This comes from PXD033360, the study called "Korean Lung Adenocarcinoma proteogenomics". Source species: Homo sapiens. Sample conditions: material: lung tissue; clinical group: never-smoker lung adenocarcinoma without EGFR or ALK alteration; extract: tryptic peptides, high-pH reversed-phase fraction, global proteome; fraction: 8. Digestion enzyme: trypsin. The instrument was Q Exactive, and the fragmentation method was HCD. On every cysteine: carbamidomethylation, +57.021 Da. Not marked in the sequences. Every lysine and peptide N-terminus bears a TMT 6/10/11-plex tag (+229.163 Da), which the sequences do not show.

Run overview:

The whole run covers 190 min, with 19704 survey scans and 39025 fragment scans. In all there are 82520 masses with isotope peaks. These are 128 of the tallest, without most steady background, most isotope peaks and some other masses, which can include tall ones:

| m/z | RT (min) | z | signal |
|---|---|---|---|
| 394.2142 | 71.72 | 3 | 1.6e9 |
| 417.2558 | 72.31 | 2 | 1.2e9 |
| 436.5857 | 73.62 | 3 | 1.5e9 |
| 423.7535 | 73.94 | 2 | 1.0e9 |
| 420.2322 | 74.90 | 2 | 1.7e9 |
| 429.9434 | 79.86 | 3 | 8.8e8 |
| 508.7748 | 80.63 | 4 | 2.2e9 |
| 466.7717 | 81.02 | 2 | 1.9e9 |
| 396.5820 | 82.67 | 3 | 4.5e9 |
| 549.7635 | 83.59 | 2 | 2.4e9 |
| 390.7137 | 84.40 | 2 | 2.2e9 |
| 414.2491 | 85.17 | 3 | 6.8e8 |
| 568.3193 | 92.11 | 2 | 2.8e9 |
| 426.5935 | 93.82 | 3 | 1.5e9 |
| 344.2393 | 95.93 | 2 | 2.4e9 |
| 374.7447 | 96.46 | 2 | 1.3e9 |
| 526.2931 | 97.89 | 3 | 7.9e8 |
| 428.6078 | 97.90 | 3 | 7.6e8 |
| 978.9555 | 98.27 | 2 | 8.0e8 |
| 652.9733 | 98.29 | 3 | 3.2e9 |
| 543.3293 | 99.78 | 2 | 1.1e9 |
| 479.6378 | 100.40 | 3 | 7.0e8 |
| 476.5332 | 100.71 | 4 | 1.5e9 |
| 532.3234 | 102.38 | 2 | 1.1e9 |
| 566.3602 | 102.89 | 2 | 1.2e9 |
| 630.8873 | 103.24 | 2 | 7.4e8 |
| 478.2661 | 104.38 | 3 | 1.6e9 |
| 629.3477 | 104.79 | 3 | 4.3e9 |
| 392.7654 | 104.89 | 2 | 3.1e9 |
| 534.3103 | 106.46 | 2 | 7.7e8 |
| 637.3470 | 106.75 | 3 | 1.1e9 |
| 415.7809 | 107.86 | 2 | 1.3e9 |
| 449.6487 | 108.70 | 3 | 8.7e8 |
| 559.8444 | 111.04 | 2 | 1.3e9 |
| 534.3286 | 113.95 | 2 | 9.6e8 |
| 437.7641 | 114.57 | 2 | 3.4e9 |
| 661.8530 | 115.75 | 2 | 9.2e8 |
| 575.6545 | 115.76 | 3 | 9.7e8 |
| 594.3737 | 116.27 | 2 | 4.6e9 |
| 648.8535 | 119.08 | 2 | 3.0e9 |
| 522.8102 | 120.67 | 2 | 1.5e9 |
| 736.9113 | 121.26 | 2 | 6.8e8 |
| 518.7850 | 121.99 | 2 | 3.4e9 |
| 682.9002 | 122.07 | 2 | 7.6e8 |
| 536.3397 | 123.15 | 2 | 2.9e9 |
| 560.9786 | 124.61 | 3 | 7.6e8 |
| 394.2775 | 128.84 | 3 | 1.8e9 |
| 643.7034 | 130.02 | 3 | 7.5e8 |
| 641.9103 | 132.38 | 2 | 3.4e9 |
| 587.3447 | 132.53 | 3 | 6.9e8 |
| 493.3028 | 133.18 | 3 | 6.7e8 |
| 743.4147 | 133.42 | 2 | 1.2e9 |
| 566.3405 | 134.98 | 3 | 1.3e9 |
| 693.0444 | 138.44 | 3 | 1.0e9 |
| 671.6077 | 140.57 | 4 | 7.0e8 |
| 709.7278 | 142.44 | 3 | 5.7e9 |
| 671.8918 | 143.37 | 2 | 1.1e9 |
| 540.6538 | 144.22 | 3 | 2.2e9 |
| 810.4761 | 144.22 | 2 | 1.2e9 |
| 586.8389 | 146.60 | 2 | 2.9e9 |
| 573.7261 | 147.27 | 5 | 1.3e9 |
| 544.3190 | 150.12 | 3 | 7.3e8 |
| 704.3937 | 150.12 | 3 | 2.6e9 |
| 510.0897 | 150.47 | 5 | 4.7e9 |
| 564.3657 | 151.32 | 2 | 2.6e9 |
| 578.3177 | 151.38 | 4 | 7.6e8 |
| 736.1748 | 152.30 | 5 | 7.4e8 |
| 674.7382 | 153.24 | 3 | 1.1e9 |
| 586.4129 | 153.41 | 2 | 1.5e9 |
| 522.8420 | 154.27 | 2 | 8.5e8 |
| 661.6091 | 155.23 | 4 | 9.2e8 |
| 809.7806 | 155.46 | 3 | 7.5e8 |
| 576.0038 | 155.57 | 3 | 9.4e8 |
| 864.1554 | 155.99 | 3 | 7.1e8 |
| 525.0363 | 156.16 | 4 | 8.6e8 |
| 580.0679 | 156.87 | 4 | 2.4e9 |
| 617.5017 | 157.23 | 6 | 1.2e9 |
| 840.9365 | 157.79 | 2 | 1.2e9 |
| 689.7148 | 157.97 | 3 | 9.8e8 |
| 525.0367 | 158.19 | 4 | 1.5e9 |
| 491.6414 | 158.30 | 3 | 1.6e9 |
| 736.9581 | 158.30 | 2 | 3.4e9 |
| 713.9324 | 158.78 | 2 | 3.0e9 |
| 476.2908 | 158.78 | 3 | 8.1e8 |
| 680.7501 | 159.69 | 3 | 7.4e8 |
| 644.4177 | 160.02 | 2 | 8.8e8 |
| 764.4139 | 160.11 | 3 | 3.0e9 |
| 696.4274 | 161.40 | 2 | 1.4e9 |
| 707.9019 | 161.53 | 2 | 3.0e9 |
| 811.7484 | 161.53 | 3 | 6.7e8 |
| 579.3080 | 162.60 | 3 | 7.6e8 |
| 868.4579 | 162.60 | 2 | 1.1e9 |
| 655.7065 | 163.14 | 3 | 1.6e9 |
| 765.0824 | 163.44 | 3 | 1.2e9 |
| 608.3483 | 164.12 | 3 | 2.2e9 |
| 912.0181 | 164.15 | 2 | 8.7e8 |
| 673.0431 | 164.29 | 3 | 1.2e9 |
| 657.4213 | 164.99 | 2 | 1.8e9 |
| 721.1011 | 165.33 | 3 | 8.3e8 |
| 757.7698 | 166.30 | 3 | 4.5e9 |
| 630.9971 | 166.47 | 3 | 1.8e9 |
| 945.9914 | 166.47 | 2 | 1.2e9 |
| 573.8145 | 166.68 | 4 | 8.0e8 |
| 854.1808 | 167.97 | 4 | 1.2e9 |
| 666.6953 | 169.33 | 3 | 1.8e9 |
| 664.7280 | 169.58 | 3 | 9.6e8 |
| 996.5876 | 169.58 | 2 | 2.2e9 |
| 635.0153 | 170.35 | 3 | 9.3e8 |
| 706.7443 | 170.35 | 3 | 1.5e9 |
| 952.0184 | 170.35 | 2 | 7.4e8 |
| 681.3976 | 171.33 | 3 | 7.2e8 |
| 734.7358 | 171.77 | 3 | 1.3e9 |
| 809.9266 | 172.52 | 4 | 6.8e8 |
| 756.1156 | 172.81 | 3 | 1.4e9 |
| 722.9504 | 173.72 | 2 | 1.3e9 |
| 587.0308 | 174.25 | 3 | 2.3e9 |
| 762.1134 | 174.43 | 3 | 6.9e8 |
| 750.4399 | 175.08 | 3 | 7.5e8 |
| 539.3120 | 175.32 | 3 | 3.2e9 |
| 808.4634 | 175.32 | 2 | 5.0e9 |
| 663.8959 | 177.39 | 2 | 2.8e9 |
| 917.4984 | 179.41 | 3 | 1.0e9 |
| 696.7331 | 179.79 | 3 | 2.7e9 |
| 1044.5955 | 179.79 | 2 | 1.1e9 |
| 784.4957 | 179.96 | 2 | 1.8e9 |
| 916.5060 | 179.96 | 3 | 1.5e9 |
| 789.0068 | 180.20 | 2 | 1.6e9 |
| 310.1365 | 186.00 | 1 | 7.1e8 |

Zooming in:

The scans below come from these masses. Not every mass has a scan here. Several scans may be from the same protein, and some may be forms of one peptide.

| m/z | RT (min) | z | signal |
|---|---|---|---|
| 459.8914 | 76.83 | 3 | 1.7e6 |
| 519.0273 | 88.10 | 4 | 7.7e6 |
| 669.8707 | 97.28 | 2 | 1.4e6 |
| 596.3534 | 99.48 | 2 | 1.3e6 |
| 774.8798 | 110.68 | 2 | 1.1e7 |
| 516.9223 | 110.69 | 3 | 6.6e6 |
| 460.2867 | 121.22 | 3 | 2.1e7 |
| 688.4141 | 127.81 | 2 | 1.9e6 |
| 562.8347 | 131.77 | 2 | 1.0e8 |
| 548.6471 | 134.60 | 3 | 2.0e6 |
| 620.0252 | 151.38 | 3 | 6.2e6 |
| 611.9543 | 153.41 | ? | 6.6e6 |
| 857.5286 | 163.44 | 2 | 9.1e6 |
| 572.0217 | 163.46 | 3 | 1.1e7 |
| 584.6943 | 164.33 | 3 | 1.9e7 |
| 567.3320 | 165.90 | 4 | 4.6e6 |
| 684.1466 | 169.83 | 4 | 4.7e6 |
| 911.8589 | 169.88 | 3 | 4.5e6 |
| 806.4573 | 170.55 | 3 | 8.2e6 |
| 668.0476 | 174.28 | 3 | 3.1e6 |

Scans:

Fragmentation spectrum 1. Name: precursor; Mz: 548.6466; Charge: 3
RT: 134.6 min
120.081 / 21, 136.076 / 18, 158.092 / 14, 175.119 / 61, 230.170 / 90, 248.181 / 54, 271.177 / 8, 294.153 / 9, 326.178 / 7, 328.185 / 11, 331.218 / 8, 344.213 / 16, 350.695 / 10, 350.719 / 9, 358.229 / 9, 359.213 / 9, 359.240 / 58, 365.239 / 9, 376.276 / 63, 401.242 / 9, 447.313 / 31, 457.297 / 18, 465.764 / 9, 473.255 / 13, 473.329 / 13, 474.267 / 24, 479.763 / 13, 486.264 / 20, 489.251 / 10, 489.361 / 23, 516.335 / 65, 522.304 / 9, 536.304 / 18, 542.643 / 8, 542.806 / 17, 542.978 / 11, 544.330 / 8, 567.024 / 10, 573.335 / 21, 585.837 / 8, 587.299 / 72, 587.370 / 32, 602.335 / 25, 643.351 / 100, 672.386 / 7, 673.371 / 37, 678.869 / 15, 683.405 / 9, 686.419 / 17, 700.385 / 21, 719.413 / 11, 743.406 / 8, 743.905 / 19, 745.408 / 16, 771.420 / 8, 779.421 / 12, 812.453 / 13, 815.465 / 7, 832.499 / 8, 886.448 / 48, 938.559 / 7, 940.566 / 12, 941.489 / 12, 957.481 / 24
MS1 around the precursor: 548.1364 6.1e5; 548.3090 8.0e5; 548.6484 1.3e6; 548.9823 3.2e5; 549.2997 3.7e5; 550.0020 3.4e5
Assignment: NLSREELVDALR
Reliability: very strong, 99%
Could also be: none
What each peak is: b9^2+ (643.35), intact tag (230.17), a3 (516.34), y1 (175.12), y3 (359.24), y4 (474.27), y5 (573.34), LSRE internal (486.26), b2 (457.30), b7^2+ (536.30), y6 (686.42), b1 (344.21), b10^2+ (678.87), y1-NH3 (158.09), b6^2+ (479.76), b5-NH3 (812.45), b6-NH3 (941.49), LVD internal (328.19), prec-H2O^3+ 13C (542.98), b4-NH3 (683.41), b4^2+ (350.72), y2-NH3 (271.18), b3 (544.33), prec-H2O^3+ (542.64), b8^2+ (585.84), y7 (815.47)

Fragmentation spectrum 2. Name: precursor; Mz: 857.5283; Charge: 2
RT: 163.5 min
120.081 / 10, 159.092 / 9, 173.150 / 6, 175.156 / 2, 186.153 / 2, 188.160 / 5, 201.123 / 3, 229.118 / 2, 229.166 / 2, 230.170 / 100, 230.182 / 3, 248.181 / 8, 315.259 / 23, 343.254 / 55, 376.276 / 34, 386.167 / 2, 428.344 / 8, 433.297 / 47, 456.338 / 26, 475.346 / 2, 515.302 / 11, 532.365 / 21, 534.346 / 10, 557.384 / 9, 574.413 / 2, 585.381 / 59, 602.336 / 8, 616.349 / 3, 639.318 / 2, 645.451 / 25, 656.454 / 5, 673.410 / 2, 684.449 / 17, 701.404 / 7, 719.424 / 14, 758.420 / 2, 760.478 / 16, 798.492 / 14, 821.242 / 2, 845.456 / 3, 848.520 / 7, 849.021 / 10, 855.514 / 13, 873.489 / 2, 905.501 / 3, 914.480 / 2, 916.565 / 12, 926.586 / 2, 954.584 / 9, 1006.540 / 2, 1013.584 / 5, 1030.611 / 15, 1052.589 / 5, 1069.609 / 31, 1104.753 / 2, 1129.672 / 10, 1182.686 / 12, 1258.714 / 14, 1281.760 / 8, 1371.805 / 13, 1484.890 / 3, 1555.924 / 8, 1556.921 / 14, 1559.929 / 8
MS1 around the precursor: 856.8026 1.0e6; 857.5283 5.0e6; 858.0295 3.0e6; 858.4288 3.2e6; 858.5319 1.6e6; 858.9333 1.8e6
Assignment: LIEVNGVDLVGK
Reliability: very strong, 99%
Could also be: none
What each peak is: intact tag (230.17), b3 (585.38), b1 (343.25), y2 (433.30), y1 (376.28), b8 (1069.61), b2 (456.34), y4 (645.45), a1 (315.26), y3 (532.37), b4 (684.45), y5 (760.48), y8 (1030.61), b5 (798.49), y10 (1258.71), y11 (1371.81), b6 (855.51), y7 (916.57), b9 (1182.69), y9 (1129.67), prec-NH3^2+ (849.02), a3 (557.38), b7 (954.58), b10 (1281.76), a2 (428.34), prec-H2O^2+ (848.52), a4 (656.45), y8-NH3 (1013.58), b8-NH3 (1052.59), EV-CO internal (201.12), EV internal (229.12), a7 (926.59), NGVD internal (386.17)

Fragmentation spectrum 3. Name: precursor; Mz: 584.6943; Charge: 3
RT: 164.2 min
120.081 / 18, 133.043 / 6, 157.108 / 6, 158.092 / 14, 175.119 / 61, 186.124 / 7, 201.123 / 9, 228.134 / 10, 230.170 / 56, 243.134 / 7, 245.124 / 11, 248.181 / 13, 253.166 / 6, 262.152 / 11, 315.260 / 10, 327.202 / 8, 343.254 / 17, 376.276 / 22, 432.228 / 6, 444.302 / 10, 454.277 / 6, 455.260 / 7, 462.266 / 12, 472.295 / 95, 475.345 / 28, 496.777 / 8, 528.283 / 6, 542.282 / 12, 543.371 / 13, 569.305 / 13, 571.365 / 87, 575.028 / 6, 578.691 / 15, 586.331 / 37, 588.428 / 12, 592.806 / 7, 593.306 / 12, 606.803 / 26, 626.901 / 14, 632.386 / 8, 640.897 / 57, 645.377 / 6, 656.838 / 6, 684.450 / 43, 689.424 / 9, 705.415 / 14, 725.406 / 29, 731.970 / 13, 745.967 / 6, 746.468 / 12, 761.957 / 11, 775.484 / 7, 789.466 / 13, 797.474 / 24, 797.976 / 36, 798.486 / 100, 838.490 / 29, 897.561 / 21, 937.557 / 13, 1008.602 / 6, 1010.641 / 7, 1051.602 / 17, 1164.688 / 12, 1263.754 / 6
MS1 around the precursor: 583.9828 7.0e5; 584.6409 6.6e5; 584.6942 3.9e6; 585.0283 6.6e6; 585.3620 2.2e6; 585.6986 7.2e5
Assignment: LEVLNVLRNPLSR
Reliability: very strong, 99%
Could also be: none
What each peak is: b5 (798.49), b2 (472.30), b3 (571.37), y1 (175.12), b9^2+ (640.90), intact tag (230.17), b4 (684.45), y5 (586.33), y6-NH3 (725.41), y7-NH3 (838.49), b6 (897.56), y9-NH3 (1051.60), b1 (343.25), prec-H2O^3+ (578.69), y1-NH3 (158.09), y12^2+ (705.42), y8-NH3 (937.56), a3 (543.37), y5-NH3 (569.31), y10-NH3 (1164.69), y2 (262.15), y2-NH3 (245.12), a1 (315.26), a2 (444.30), y4-NH3^2+ (228.13), LS internal (201.12), b10^2+ (689.42), b9-NH3^2+ (632.39), VLN internal (327.20), y4-NH3 (455.26), b7 (1010.64), b9-NH3 (1263.75), y4-H2O (454.28), b11^2+ (745.97), y1-H2O (157.11)

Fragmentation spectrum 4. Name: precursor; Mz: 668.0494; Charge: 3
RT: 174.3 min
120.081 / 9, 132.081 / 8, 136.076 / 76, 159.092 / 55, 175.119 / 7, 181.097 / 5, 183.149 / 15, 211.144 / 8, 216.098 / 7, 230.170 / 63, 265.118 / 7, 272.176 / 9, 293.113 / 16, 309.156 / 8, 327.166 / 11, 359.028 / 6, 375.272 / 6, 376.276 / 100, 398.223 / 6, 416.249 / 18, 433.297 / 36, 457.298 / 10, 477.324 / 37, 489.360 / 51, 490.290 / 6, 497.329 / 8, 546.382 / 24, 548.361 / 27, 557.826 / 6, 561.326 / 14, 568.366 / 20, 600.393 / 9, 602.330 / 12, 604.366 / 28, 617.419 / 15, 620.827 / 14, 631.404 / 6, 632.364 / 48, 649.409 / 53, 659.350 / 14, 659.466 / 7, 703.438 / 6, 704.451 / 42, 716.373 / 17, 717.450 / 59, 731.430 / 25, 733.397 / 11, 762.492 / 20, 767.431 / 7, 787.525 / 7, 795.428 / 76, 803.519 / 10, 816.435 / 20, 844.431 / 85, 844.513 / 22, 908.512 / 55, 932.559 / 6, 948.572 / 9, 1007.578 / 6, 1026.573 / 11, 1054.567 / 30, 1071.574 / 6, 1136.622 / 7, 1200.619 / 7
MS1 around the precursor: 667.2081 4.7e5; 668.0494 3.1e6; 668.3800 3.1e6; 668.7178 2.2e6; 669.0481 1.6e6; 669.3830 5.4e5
Assignment: WWGGQPLWITATK
Reliability: very strong, 99%
Could also be: none
What each peak is: y1 (376.28), b5 (844.43), intact tag (230.17), imm. W (159.09), y4 (649.41), y2 (477.32), b7 (1054.57), y3 (548.36), a5 (816.44), y5 (762.49), b1 (416.25), b4 (716.37), b3 (659.35), b2 (602.33), a7 (1026.57), y6 (948.57), y4-H2O (631.40)

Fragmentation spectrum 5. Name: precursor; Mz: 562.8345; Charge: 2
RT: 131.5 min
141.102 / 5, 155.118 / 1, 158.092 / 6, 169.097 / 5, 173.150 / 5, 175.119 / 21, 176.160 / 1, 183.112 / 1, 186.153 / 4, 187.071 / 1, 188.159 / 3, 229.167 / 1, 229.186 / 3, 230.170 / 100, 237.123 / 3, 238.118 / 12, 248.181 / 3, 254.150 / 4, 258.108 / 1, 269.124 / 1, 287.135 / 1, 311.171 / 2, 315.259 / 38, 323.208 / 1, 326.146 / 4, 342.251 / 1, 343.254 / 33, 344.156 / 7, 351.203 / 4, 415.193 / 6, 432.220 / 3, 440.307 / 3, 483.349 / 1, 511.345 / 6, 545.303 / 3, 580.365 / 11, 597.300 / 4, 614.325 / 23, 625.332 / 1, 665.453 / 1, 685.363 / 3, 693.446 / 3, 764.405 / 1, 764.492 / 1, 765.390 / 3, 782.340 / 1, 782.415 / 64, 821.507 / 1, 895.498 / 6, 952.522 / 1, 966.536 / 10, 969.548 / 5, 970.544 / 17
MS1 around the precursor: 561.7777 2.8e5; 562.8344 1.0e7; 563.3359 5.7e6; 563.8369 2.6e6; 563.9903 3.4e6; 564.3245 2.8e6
Assignment: not identified

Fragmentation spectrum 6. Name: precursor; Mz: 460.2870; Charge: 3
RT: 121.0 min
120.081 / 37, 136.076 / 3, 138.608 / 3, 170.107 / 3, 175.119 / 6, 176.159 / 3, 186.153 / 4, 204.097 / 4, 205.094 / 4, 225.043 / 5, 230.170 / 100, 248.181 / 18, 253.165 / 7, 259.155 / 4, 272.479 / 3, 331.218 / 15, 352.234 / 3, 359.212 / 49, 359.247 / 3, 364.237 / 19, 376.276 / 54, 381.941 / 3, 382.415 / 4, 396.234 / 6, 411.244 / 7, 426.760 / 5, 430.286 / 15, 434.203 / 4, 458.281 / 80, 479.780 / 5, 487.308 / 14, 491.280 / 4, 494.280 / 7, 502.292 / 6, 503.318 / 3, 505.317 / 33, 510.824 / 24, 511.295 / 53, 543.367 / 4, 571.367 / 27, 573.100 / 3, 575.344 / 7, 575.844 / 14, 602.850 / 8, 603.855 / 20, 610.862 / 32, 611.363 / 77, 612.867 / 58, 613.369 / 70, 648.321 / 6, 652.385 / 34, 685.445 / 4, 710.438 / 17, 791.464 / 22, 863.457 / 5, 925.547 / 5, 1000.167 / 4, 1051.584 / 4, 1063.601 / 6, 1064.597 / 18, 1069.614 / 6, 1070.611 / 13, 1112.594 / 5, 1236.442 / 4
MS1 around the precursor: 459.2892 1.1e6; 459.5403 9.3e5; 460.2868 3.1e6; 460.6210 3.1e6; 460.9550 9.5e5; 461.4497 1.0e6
Assignment: EVIRFEK
Reliability: very strong, 99%
Could also be: none
What each peak is: intact tag (230.17), b2 (458.28), y1 (376.28), b1 (359.21), imm. F (120.08), y3 (652.39), y2 (505.32), b3 (571.37), y6^2+ (510.82), y4-NH3 (791.46), b4^2+ (364.24), b4-NH3 (710.44), a1 (331.22), a2 (430.29), y2-H2O (487.31), y2^2+ (253.17), b6^2+ (502.29), y4-NH3^2+ (396.23), a3 (543.37), y1-NH3 (359.25)

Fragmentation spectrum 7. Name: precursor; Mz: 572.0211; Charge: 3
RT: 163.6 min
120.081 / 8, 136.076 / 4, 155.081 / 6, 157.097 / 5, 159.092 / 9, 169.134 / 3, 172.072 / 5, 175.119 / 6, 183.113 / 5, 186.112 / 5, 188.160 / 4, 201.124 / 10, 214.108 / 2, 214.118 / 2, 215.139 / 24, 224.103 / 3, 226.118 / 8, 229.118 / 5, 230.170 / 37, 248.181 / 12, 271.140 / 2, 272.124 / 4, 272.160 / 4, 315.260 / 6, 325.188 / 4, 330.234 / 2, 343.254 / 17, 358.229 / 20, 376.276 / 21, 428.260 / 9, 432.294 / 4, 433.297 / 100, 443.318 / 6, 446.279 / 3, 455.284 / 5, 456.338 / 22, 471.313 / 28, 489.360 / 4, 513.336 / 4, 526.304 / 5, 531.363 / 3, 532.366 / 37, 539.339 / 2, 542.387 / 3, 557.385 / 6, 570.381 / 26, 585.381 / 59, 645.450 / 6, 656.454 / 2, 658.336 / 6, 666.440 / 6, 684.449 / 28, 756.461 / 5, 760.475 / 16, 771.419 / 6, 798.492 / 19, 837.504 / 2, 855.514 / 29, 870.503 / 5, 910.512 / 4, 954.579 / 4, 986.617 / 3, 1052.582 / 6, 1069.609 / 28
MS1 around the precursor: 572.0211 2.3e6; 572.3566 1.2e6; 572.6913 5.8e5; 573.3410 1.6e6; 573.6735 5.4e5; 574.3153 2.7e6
The same neutral mass as scan 2, at another charge and at about the same time. Shared peaks include that scan's b6, b7, b8, y1, y2, y3, y4 and y5.
Assignment: LIEVNGVDLVGK
Reliability: very strong, 99%
Could also be: none
What each peak is: y2 (433.30), b3 (585.38), intact tag (230.17), y3 (532.37), b6 (855.51), b4 (684.45), b8 (1069.61), b2 (456.34), y1 (376.28), b5 (798.49), b1 (343.25), y5 (760.48), EV-CO internal (201.12), y4 (645.45), a1 (315.26), a3 (557.39), b4-H2O (666.44), b8-NH3 (1052.58), GV internal (157.10), NG internal (172.07), EV internal (229.12), GVD internal (272.12), b7 (954.58), a4 (656.45), b6-H2O (837.50), VN internal (214.12), VNG internal (271.14)

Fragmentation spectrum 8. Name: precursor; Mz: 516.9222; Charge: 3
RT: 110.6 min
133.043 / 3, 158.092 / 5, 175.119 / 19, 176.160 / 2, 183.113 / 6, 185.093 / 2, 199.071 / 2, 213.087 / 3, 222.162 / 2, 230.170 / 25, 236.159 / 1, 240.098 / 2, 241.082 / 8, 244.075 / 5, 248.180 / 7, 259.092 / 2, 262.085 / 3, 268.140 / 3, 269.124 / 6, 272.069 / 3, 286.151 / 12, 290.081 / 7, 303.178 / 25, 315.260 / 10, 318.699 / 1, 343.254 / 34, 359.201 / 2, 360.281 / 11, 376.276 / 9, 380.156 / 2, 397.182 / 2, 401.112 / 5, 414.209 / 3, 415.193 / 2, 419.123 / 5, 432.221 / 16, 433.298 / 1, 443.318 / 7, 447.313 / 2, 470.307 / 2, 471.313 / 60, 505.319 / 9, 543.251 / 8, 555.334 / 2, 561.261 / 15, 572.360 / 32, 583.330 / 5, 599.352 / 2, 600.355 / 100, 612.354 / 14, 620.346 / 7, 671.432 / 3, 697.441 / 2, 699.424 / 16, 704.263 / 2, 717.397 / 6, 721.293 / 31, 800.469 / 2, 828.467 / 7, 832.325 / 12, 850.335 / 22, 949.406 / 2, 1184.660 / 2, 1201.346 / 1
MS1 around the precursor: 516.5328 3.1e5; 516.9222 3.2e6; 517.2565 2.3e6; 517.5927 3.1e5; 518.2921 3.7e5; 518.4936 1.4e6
Assignment: LQEVECEEQR
Reliability: very strong, 99%
Could also be: none
What each peak is: b3 (600.36), b2 (471.31), b1 (343.25), a3 (572.36), y5 (721.29), y2 (303.18), intact tag (230.17), y6 (850.34), y1 (175.12), y3 (432.22), b4 (699.42), y4 (561.26), y6-H2O (832.33), y2-NH3 (286.15), a1 (315.26), y4-H2O (543.25), EE-H2O internal (241.08), EC internal (290.08), b5 (828.47), a2 (443.32), ECE-H2O internal (401.11), b3-NH3 (583.33), y1-NH3 (158.09), ECE internal (419.12), EC-CO internal (262.09), imm. C(cam) (133.04), y3-H2O (414.21), EC-H2O internal (272.07), a4 (671.43), y5-NH3 (704.26), EE internal (259.09), y7 (949.41), y3-NH3 (415.19), a5 (800.47)

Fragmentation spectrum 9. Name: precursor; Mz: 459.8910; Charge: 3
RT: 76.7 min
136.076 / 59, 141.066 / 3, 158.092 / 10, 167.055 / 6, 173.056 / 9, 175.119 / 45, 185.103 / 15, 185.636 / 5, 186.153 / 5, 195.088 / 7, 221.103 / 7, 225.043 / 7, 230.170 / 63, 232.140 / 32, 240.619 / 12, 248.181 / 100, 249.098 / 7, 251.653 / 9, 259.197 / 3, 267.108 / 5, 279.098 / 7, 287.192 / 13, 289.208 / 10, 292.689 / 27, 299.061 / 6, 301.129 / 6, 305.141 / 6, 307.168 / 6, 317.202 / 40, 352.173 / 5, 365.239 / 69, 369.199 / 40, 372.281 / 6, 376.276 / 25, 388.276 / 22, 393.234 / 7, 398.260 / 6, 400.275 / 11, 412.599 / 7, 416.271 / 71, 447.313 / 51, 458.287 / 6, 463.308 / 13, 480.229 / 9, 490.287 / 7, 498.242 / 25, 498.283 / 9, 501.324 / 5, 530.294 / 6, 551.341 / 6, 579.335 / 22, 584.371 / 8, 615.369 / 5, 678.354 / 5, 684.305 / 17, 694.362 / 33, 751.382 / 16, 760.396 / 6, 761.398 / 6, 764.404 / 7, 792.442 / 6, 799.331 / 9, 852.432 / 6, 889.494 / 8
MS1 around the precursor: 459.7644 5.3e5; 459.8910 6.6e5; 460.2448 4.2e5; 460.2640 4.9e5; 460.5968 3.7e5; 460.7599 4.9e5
Assignment: SVYDGEEHGR
Reliability: very strong, 99%
Could also be: none
What each peak is: b2 (416.27), intact tag (230.17), imm. Y (136.08), y1 (175.12), y3 (369.20), b1 (317.20), b4 (694.36), y2 (232.14), y4 (498.24), b3 (579.34), a2 (388.28), y6 (684.31), b5 (751.38), y3^2+ (185.10), y4-H2O^2+ (240.62), a1 (289.21), y1-NH3 (158.09), y7 (799.33), y4-H2O (480.23), DG internal (173.06), EH-H2O internal (249.10), YD internal (279.10), HG internal (195.09), y5-H2O^2+ (305.14), b2-H2O (398.26), a3 (551.34), y3-NH3 (352.17), EH internal (267.11)

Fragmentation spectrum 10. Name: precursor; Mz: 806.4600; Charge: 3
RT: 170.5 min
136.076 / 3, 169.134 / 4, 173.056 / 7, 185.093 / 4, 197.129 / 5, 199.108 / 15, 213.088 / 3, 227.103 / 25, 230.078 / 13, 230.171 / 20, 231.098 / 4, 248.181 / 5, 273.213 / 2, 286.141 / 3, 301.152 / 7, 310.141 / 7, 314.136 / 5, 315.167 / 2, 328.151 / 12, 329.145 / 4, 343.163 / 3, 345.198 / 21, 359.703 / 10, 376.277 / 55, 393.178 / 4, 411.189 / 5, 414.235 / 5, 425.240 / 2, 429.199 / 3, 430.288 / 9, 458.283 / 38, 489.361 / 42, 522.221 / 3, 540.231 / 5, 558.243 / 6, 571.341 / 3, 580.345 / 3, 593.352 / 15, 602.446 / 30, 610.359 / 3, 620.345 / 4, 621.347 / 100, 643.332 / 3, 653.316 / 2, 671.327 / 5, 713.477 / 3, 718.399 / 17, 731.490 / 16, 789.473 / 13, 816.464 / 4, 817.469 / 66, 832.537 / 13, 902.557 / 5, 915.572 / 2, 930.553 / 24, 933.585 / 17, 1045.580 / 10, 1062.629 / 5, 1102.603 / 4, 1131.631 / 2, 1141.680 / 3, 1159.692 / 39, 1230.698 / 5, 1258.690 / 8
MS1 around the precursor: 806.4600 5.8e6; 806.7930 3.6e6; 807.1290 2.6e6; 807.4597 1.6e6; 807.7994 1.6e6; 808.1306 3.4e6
Assignment: DLYPVIN[Deamidated]GGVPETTELLK
Reliability: very strong, 99%
Could also be: none
What each peak is: b3 (621.35), b5 (817.47), y1 (376.28), y2 (489.36), y8 (1159.69), b2 (458.28), y3 (602.45), PE internal (227.10), b6 (930.55), b1 (345.20), intact tag (230.17), b4 (718.40), y6 (933.59), y4 (731.49), PE-CO internal (199.11), a3 (593.35), N[Deamidated]GG internal (230.08), y5 (832.54), a5 (789.47), PET internal (328.15), b7 (1045.58), a2 (430.29), b10 (1258.69), PET-H2O internal (310.14), N[Deamidated]G internal (173.06), PETTE internal (558.24), PV internal (197.13), a10 (1230.70), PETTEL internal (671.33), a6 (902.56), y7 (1062.63), PV-CO internal (169.13), b8 (1102.60), N[Deamidated]GGV internal (329.15), ET internal (231.10), y8-H2O^2+ (571.34), y8^2+ (580.35), ET-H2O internal (213.09), y4-H2O (713.48), IN[Deamidated]G internal (286.14), imm. Y (136.08), PETT internal (429.20), y8-H2O (1141.68), IN[Deamidated]GG internal (343.16), y6-H2O (915.57), PVIN[Deamidated] internal (425.24)

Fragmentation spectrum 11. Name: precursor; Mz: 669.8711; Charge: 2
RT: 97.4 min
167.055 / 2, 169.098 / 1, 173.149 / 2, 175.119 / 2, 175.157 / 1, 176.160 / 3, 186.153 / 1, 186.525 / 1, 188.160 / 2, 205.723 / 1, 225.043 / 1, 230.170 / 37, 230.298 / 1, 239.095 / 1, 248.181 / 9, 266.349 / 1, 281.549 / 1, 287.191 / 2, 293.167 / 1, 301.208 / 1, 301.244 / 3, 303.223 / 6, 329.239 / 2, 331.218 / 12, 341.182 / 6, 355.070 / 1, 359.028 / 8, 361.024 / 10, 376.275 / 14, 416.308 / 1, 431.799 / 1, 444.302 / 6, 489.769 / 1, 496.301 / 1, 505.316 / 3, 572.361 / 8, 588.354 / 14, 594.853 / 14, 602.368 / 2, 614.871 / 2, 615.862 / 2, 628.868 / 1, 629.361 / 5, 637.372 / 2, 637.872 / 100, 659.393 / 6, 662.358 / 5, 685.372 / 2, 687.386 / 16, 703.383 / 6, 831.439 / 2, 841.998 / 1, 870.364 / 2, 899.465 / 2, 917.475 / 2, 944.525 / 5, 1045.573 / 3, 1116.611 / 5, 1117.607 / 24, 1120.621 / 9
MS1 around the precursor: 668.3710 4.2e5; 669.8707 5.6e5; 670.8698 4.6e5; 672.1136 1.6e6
Assignment: TLQDM[Oxidation]EK
Reliability: very strong, 98%
Could also be: none
What each peak is: prec-CH4SO^2+ (637.87), intact tag (230.17), b4 (687.39), y1 (376.28), y3-CH4SO (588.35), b1 (331.22), b3 (572.36), a1 (303.22), b2 (444.30), y4-CH4SO (703.38), a4 (659.39), y6-CH4SO (944.53), y2 (505.32), b6-CH4SO (899.47), y5-CH4SO (831.44), a2 (416.31)

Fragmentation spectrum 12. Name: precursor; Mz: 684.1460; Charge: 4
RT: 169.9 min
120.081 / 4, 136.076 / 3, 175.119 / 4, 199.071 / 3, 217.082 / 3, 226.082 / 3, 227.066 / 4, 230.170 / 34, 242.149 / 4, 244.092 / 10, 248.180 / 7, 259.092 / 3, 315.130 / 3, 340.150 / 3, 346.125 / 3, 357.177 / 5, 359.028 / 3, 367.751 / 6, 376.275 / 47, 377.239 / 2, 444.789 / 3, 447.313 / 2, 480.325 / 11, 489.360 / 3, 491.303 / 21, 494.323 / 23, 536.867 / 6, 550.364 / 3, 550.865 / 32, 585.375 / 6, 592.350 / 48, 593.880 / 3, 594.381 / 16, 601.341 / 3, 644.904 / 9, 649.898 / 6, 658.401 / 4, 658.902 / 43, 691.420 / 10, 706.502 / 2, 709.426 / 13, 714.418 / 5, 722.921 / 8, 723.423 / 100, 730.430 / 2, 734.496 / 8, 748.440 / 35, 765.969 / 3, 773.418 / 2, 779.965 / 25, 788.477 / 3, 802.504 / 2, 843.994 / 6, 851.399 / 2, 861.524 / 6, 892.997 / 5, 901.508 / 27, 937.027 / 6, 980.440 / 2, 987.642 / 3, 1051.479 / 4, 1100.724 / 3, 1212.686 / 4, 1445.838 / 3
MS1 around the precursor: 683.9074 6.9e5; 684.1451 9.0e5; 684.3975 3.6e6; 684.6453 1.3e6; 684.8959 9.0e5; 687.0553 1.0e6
Assignment: FKPGVISEELQDALGVTDK
Reliability: very strong, 99%
Could also be: none
What each peak is: b9^2+ (723.42), y3 (592.35), y1 (376.28), b8^2+ (658.90), y5 (748.44), intact tag (230.17), b6^2+ (550.87), b12^2+ (901.51), b10^2+ (779.97), b5^2+ (494.32), y2 (491.30), b7^2+ (594.38), QD internal (244.09), y4 (691.42), b2 (734.50), b13^2+ (937.03), b11^2+ (843.99), b2^2+ (367.75), b7-H2O^2+ (585.38), b8-H2O^2+ (649.90), y6 (861.52), b9-H2O^2+ (714.42), LQD internal (357.18), b12-NH3^2+ (893.00), imm. F (120.08), LQ internal (242.15), b9 (1445.84), SE internal (217.08), SEE internal (346.13), b5 (987.64), QDA internal (315.13), EE internal (259.09), b4^2+ (444.79), b6 (1100.72), SE-H2O internal (199.07), y5-H2O (730.43), a2 (706.50), b1 (377.24)

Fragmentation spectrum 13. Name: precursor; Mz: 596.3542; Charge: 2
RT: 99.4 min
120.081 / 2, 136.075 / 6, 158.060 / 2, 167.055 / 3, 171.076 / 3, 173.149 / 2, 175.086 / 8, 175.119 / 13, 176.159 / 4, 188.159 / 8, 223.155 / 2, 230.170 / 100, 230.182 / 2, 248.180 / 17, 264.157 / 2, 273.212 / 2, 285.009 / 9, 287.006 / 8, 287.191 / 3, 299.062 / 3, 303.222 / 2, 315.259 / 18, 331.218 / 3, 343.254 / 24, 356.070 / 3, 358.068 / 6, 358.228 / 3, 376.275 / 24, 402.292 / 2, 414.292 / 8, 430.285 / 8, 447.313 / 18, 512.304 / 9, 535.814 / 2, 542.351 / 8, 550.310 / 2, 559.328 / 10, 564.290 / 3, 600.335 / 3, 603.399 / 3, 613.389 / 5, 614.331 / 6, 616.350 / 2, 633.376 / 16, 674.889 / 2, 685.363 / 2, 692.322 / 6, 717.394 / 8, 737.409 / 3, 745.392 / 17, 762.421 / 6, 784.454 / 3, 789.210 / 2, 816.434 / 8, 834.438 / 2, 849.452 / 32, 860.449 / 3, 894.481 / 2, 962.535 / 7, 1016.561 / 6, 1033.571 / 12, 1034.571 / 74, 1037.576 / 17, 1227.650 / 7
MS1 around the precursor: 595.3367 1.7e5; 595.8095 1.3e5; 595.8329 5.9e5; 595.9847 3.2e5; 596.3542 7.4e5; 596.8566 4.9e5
Assignment: LSEGEAK
Reliability: very strong, 99%
Could also be: none
What each peak is: intact tag (230.17), y6 (849.45), y1 (376.28), b1 (343.25), a1 (315.26), y2 (447.31), b5 (745.39), y4 (633.38), b3 (559.33), b6 (816.43), b2 (430.29), a5 (717.39), y5 (762.42), b4 (616.35), a2 (402.29)

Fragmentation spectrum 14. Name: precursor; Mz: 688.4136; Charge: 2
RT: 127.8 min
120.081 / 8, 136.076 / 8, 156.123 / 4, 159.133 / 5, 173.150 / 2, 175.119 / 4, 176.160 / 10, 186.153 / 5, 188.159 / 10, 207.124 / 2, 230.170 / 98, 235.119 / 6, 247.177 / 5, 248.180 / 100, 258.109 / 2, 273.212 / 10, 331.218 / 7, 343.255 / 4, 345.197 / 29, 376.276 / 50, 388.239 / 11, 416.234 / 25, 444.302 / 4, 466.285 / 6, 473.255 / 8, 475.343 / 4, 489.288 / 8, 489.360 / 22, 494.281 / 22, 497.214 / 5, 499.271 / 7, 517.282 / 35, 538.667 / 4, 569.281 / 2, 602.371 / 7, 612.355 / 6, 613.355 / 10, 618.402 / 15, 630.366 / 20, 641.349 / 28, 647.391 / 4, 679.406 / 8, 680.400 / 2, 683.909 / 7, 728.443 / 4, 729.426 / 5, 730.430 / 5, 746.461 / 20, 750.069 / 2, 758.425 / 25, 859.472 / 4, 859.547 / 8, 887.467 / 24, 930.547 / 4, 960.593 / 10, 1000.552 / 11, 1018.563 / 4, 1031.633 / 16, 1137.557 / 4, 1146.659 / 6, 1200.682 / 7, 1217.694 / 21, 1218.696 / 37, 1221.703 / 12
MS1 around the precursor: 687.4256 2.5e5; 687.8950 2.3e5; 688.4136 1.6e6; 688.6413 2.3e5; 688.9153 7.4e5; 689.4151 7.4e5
Assignment: DATIQELK
Reliability: very strong, 99%
Could also be: none
What each peak is: intact tag (230.17), y1 (376.28), b3 (517.28), b1 (345.20), b5 (758.43), b2 (416.23), b6 (887.47), y2 (489.36), y4 (746.46), b4 (630.37), y7 (1031.63), y3 (618.40), a2 (388.24), b7 (1000.55), y6 (960.59), a3 (489.29), y5 (859.55), prec-H2O^2+ (679.41), a4 (602.37), b3-H2O (499.27), b4-H2O (612.36), a5 (730.43), y4-H2O (728.44), a6 (859.47), QE internal (258.11)

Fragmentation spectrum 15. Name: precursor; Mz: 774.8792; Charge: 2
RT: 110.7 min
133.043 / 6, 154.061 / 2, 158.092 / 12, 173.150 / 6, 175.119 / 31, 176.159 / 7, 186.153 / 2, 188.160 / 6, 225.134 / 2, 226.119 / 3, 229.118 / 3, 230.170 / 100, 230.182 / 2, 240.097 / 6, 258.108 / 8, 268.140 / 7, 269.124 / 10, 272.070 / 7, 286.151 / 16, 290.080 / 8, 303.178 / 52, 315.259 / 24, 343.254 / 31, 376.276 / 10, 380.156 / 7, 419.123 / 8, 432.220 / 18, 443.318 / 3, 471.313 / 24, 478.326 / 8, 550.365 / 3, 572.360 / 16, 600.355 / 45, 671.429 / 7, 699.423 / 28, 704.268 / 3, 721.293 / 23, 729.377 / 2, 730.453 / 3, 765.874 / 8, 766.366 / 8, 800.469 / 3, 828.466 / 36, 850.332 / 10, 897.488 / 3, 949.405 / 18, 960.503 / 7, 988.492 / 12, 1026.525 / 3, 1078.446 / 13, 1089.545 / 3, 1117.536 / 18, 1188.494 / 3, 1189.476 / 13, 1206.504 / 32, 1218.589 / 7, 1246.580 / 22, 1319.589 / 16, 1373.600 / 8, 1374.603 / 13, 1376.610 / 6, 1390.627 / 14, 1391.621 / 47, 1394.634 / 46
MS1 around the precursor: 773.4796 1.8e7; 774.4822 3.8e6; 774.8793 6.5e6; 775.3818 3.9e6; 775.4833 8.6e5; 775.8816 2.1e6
The same neutral mass as scan 8, in a different charge state and at about the same time. Shared peaks include scan 8's b4, b5, y1, y2, y3, y5, y6 and y7.
Assignment: LQEVECEEQR
Reliability: very strong, 99%
Could also be: none
What each peak is: intact tag (230.17), y2 (303.18), b3 (600.36), b5 (828.47), y9 (1206.50), y1 (175.12), b1 (343.25), b4 (699.42), a1 (315.26), b2 (471.31), y5 (721.29), b8 (1246.58), b7 (1117.54), y7 (949.41), y3 (432.22), y2-NH3 (286.15), a3 (572.36), y9-NH3 (1189.48), y8 (1078.45), b6 (988.49), y1-NH3 (158.09), y6 (850.33), EC internal (290.08), prec-NH3^2+ (766.37), ECE internal (419.12), prec-H2O^2+ (765.87), QE internal (258.11), a4 (671.43), EC-H2O internal (272.07), a6 (960.50), a8 (1218.59), QE-H2O internal (240.10), imm. C(cam) (133.04), a5 (800.47), y9-H2O (1188.49), y5-NH3 (704.27), a7 (1089.55), a2 (443.32), EV internal (229.12)

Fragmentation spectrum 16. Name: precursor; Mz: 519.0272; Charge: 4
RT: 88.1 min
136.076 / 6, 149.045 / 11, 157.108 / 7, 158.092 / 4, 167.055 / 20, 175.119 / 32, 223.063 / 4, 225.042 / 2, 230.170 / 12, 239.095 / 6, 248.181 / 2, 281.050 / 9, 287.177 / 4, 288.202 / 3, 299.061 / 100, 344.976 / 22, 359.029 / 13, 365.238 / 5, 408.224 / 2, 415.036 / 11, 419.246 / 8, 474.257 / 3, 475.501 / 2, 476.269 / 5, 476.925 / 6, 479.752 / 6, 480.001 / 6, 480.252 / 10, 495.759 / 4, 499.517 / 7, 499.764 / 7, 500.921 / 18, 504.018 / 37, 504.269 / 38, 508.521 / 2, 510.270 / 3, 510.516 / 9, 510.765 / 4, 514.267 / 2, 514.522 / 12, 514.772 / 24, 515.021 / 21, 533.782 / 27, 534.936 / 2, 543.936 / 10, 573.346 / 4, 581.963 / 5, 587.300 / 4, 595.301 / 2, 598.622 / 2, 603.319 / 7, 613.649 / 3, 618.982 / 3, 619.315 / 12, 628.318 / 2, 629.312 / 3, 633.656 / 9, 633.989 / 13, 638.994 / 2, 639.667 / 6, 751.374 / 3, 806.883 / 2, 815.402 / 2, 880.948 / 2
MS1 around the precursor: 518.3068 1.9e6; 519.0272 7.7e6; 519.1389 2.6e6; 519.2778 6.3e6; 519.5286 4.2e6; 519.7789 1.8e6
Assignment: unidentified

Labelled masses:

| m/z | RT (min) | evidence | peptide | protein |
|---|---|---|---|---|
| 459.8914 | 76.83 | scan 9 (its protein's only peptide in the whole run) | SVYDGEEHGR | EXOC6B (rests on one peptide) |
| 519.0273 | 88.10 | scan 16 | unknown | - |
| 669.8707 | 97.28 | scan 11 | TLQDM[Oxidation]EK | MIA3 |
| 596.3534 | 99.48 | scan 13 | LSEGEAK | MIA3 |
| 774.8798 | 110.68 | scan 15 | LQEVECEEQR | SNX1 |
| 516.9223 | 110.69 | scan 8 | LQEVECEEQR | SNX1 |
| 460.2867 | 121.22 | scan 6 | EVIRFEK | SNX1 |
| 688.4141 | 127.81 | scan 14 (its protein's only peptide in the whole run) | DATIQELK | TUFT1 (rests on one peptide) |
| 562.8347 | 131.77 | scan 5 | unknown | - |
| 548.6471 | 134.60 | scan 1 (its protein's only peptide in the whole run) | NLSREELVDALR | RPUSD3 (rests on one peptide) |
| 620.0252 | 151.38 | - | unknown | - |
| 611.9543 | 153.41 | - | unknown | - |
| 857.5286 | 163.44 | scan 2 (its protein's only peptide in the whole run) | LIEVNGVDLVGK | PARD3 (rests on one peptide) |
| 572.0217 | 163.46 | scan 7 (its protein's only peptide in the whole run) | LIEVNGVDLVGK | PARD3 (rests on one peptide) |
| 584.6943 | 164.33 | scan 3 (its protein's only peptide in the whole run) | LEVLNVLRNPLSR | LRRC25 (rests on one peptide) |
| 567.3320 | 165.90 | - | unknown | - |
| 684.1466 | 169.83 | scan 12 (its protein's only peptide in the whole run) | FKPGVISEELQDALGVTDK | ZCCHC8 (rests on one peptide) |
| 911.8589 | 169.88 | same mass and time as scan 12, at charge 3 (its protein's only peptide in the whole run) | FKPGVISEELQDALGVTDK | ZCCHC8 (rests on one peptide) |
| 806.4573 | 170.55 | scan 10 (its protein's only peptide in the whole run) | DLYPVIN[Deamidated]GGVPETTELLK | ALDH3A1 (rests on one peptide) |
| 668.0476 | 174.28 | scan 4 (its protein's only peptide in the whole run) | WWGGQPLWITATK | ENPP2 (rests on one peptide) |

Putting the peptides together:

- Scans 6, 8 and 15: 2 peptides of Sorting nexin-1 (SNX1, Q13596). These scans cover residues 313-322 and 477-483 of its 522 residues.
- Scans 11 and 13: 2 peptides of Transport and Golgi organization protein 1 homolog (MIA3, Q5JRA6). These scans cover residues 161-167 and 677-683 of its 1907 residues.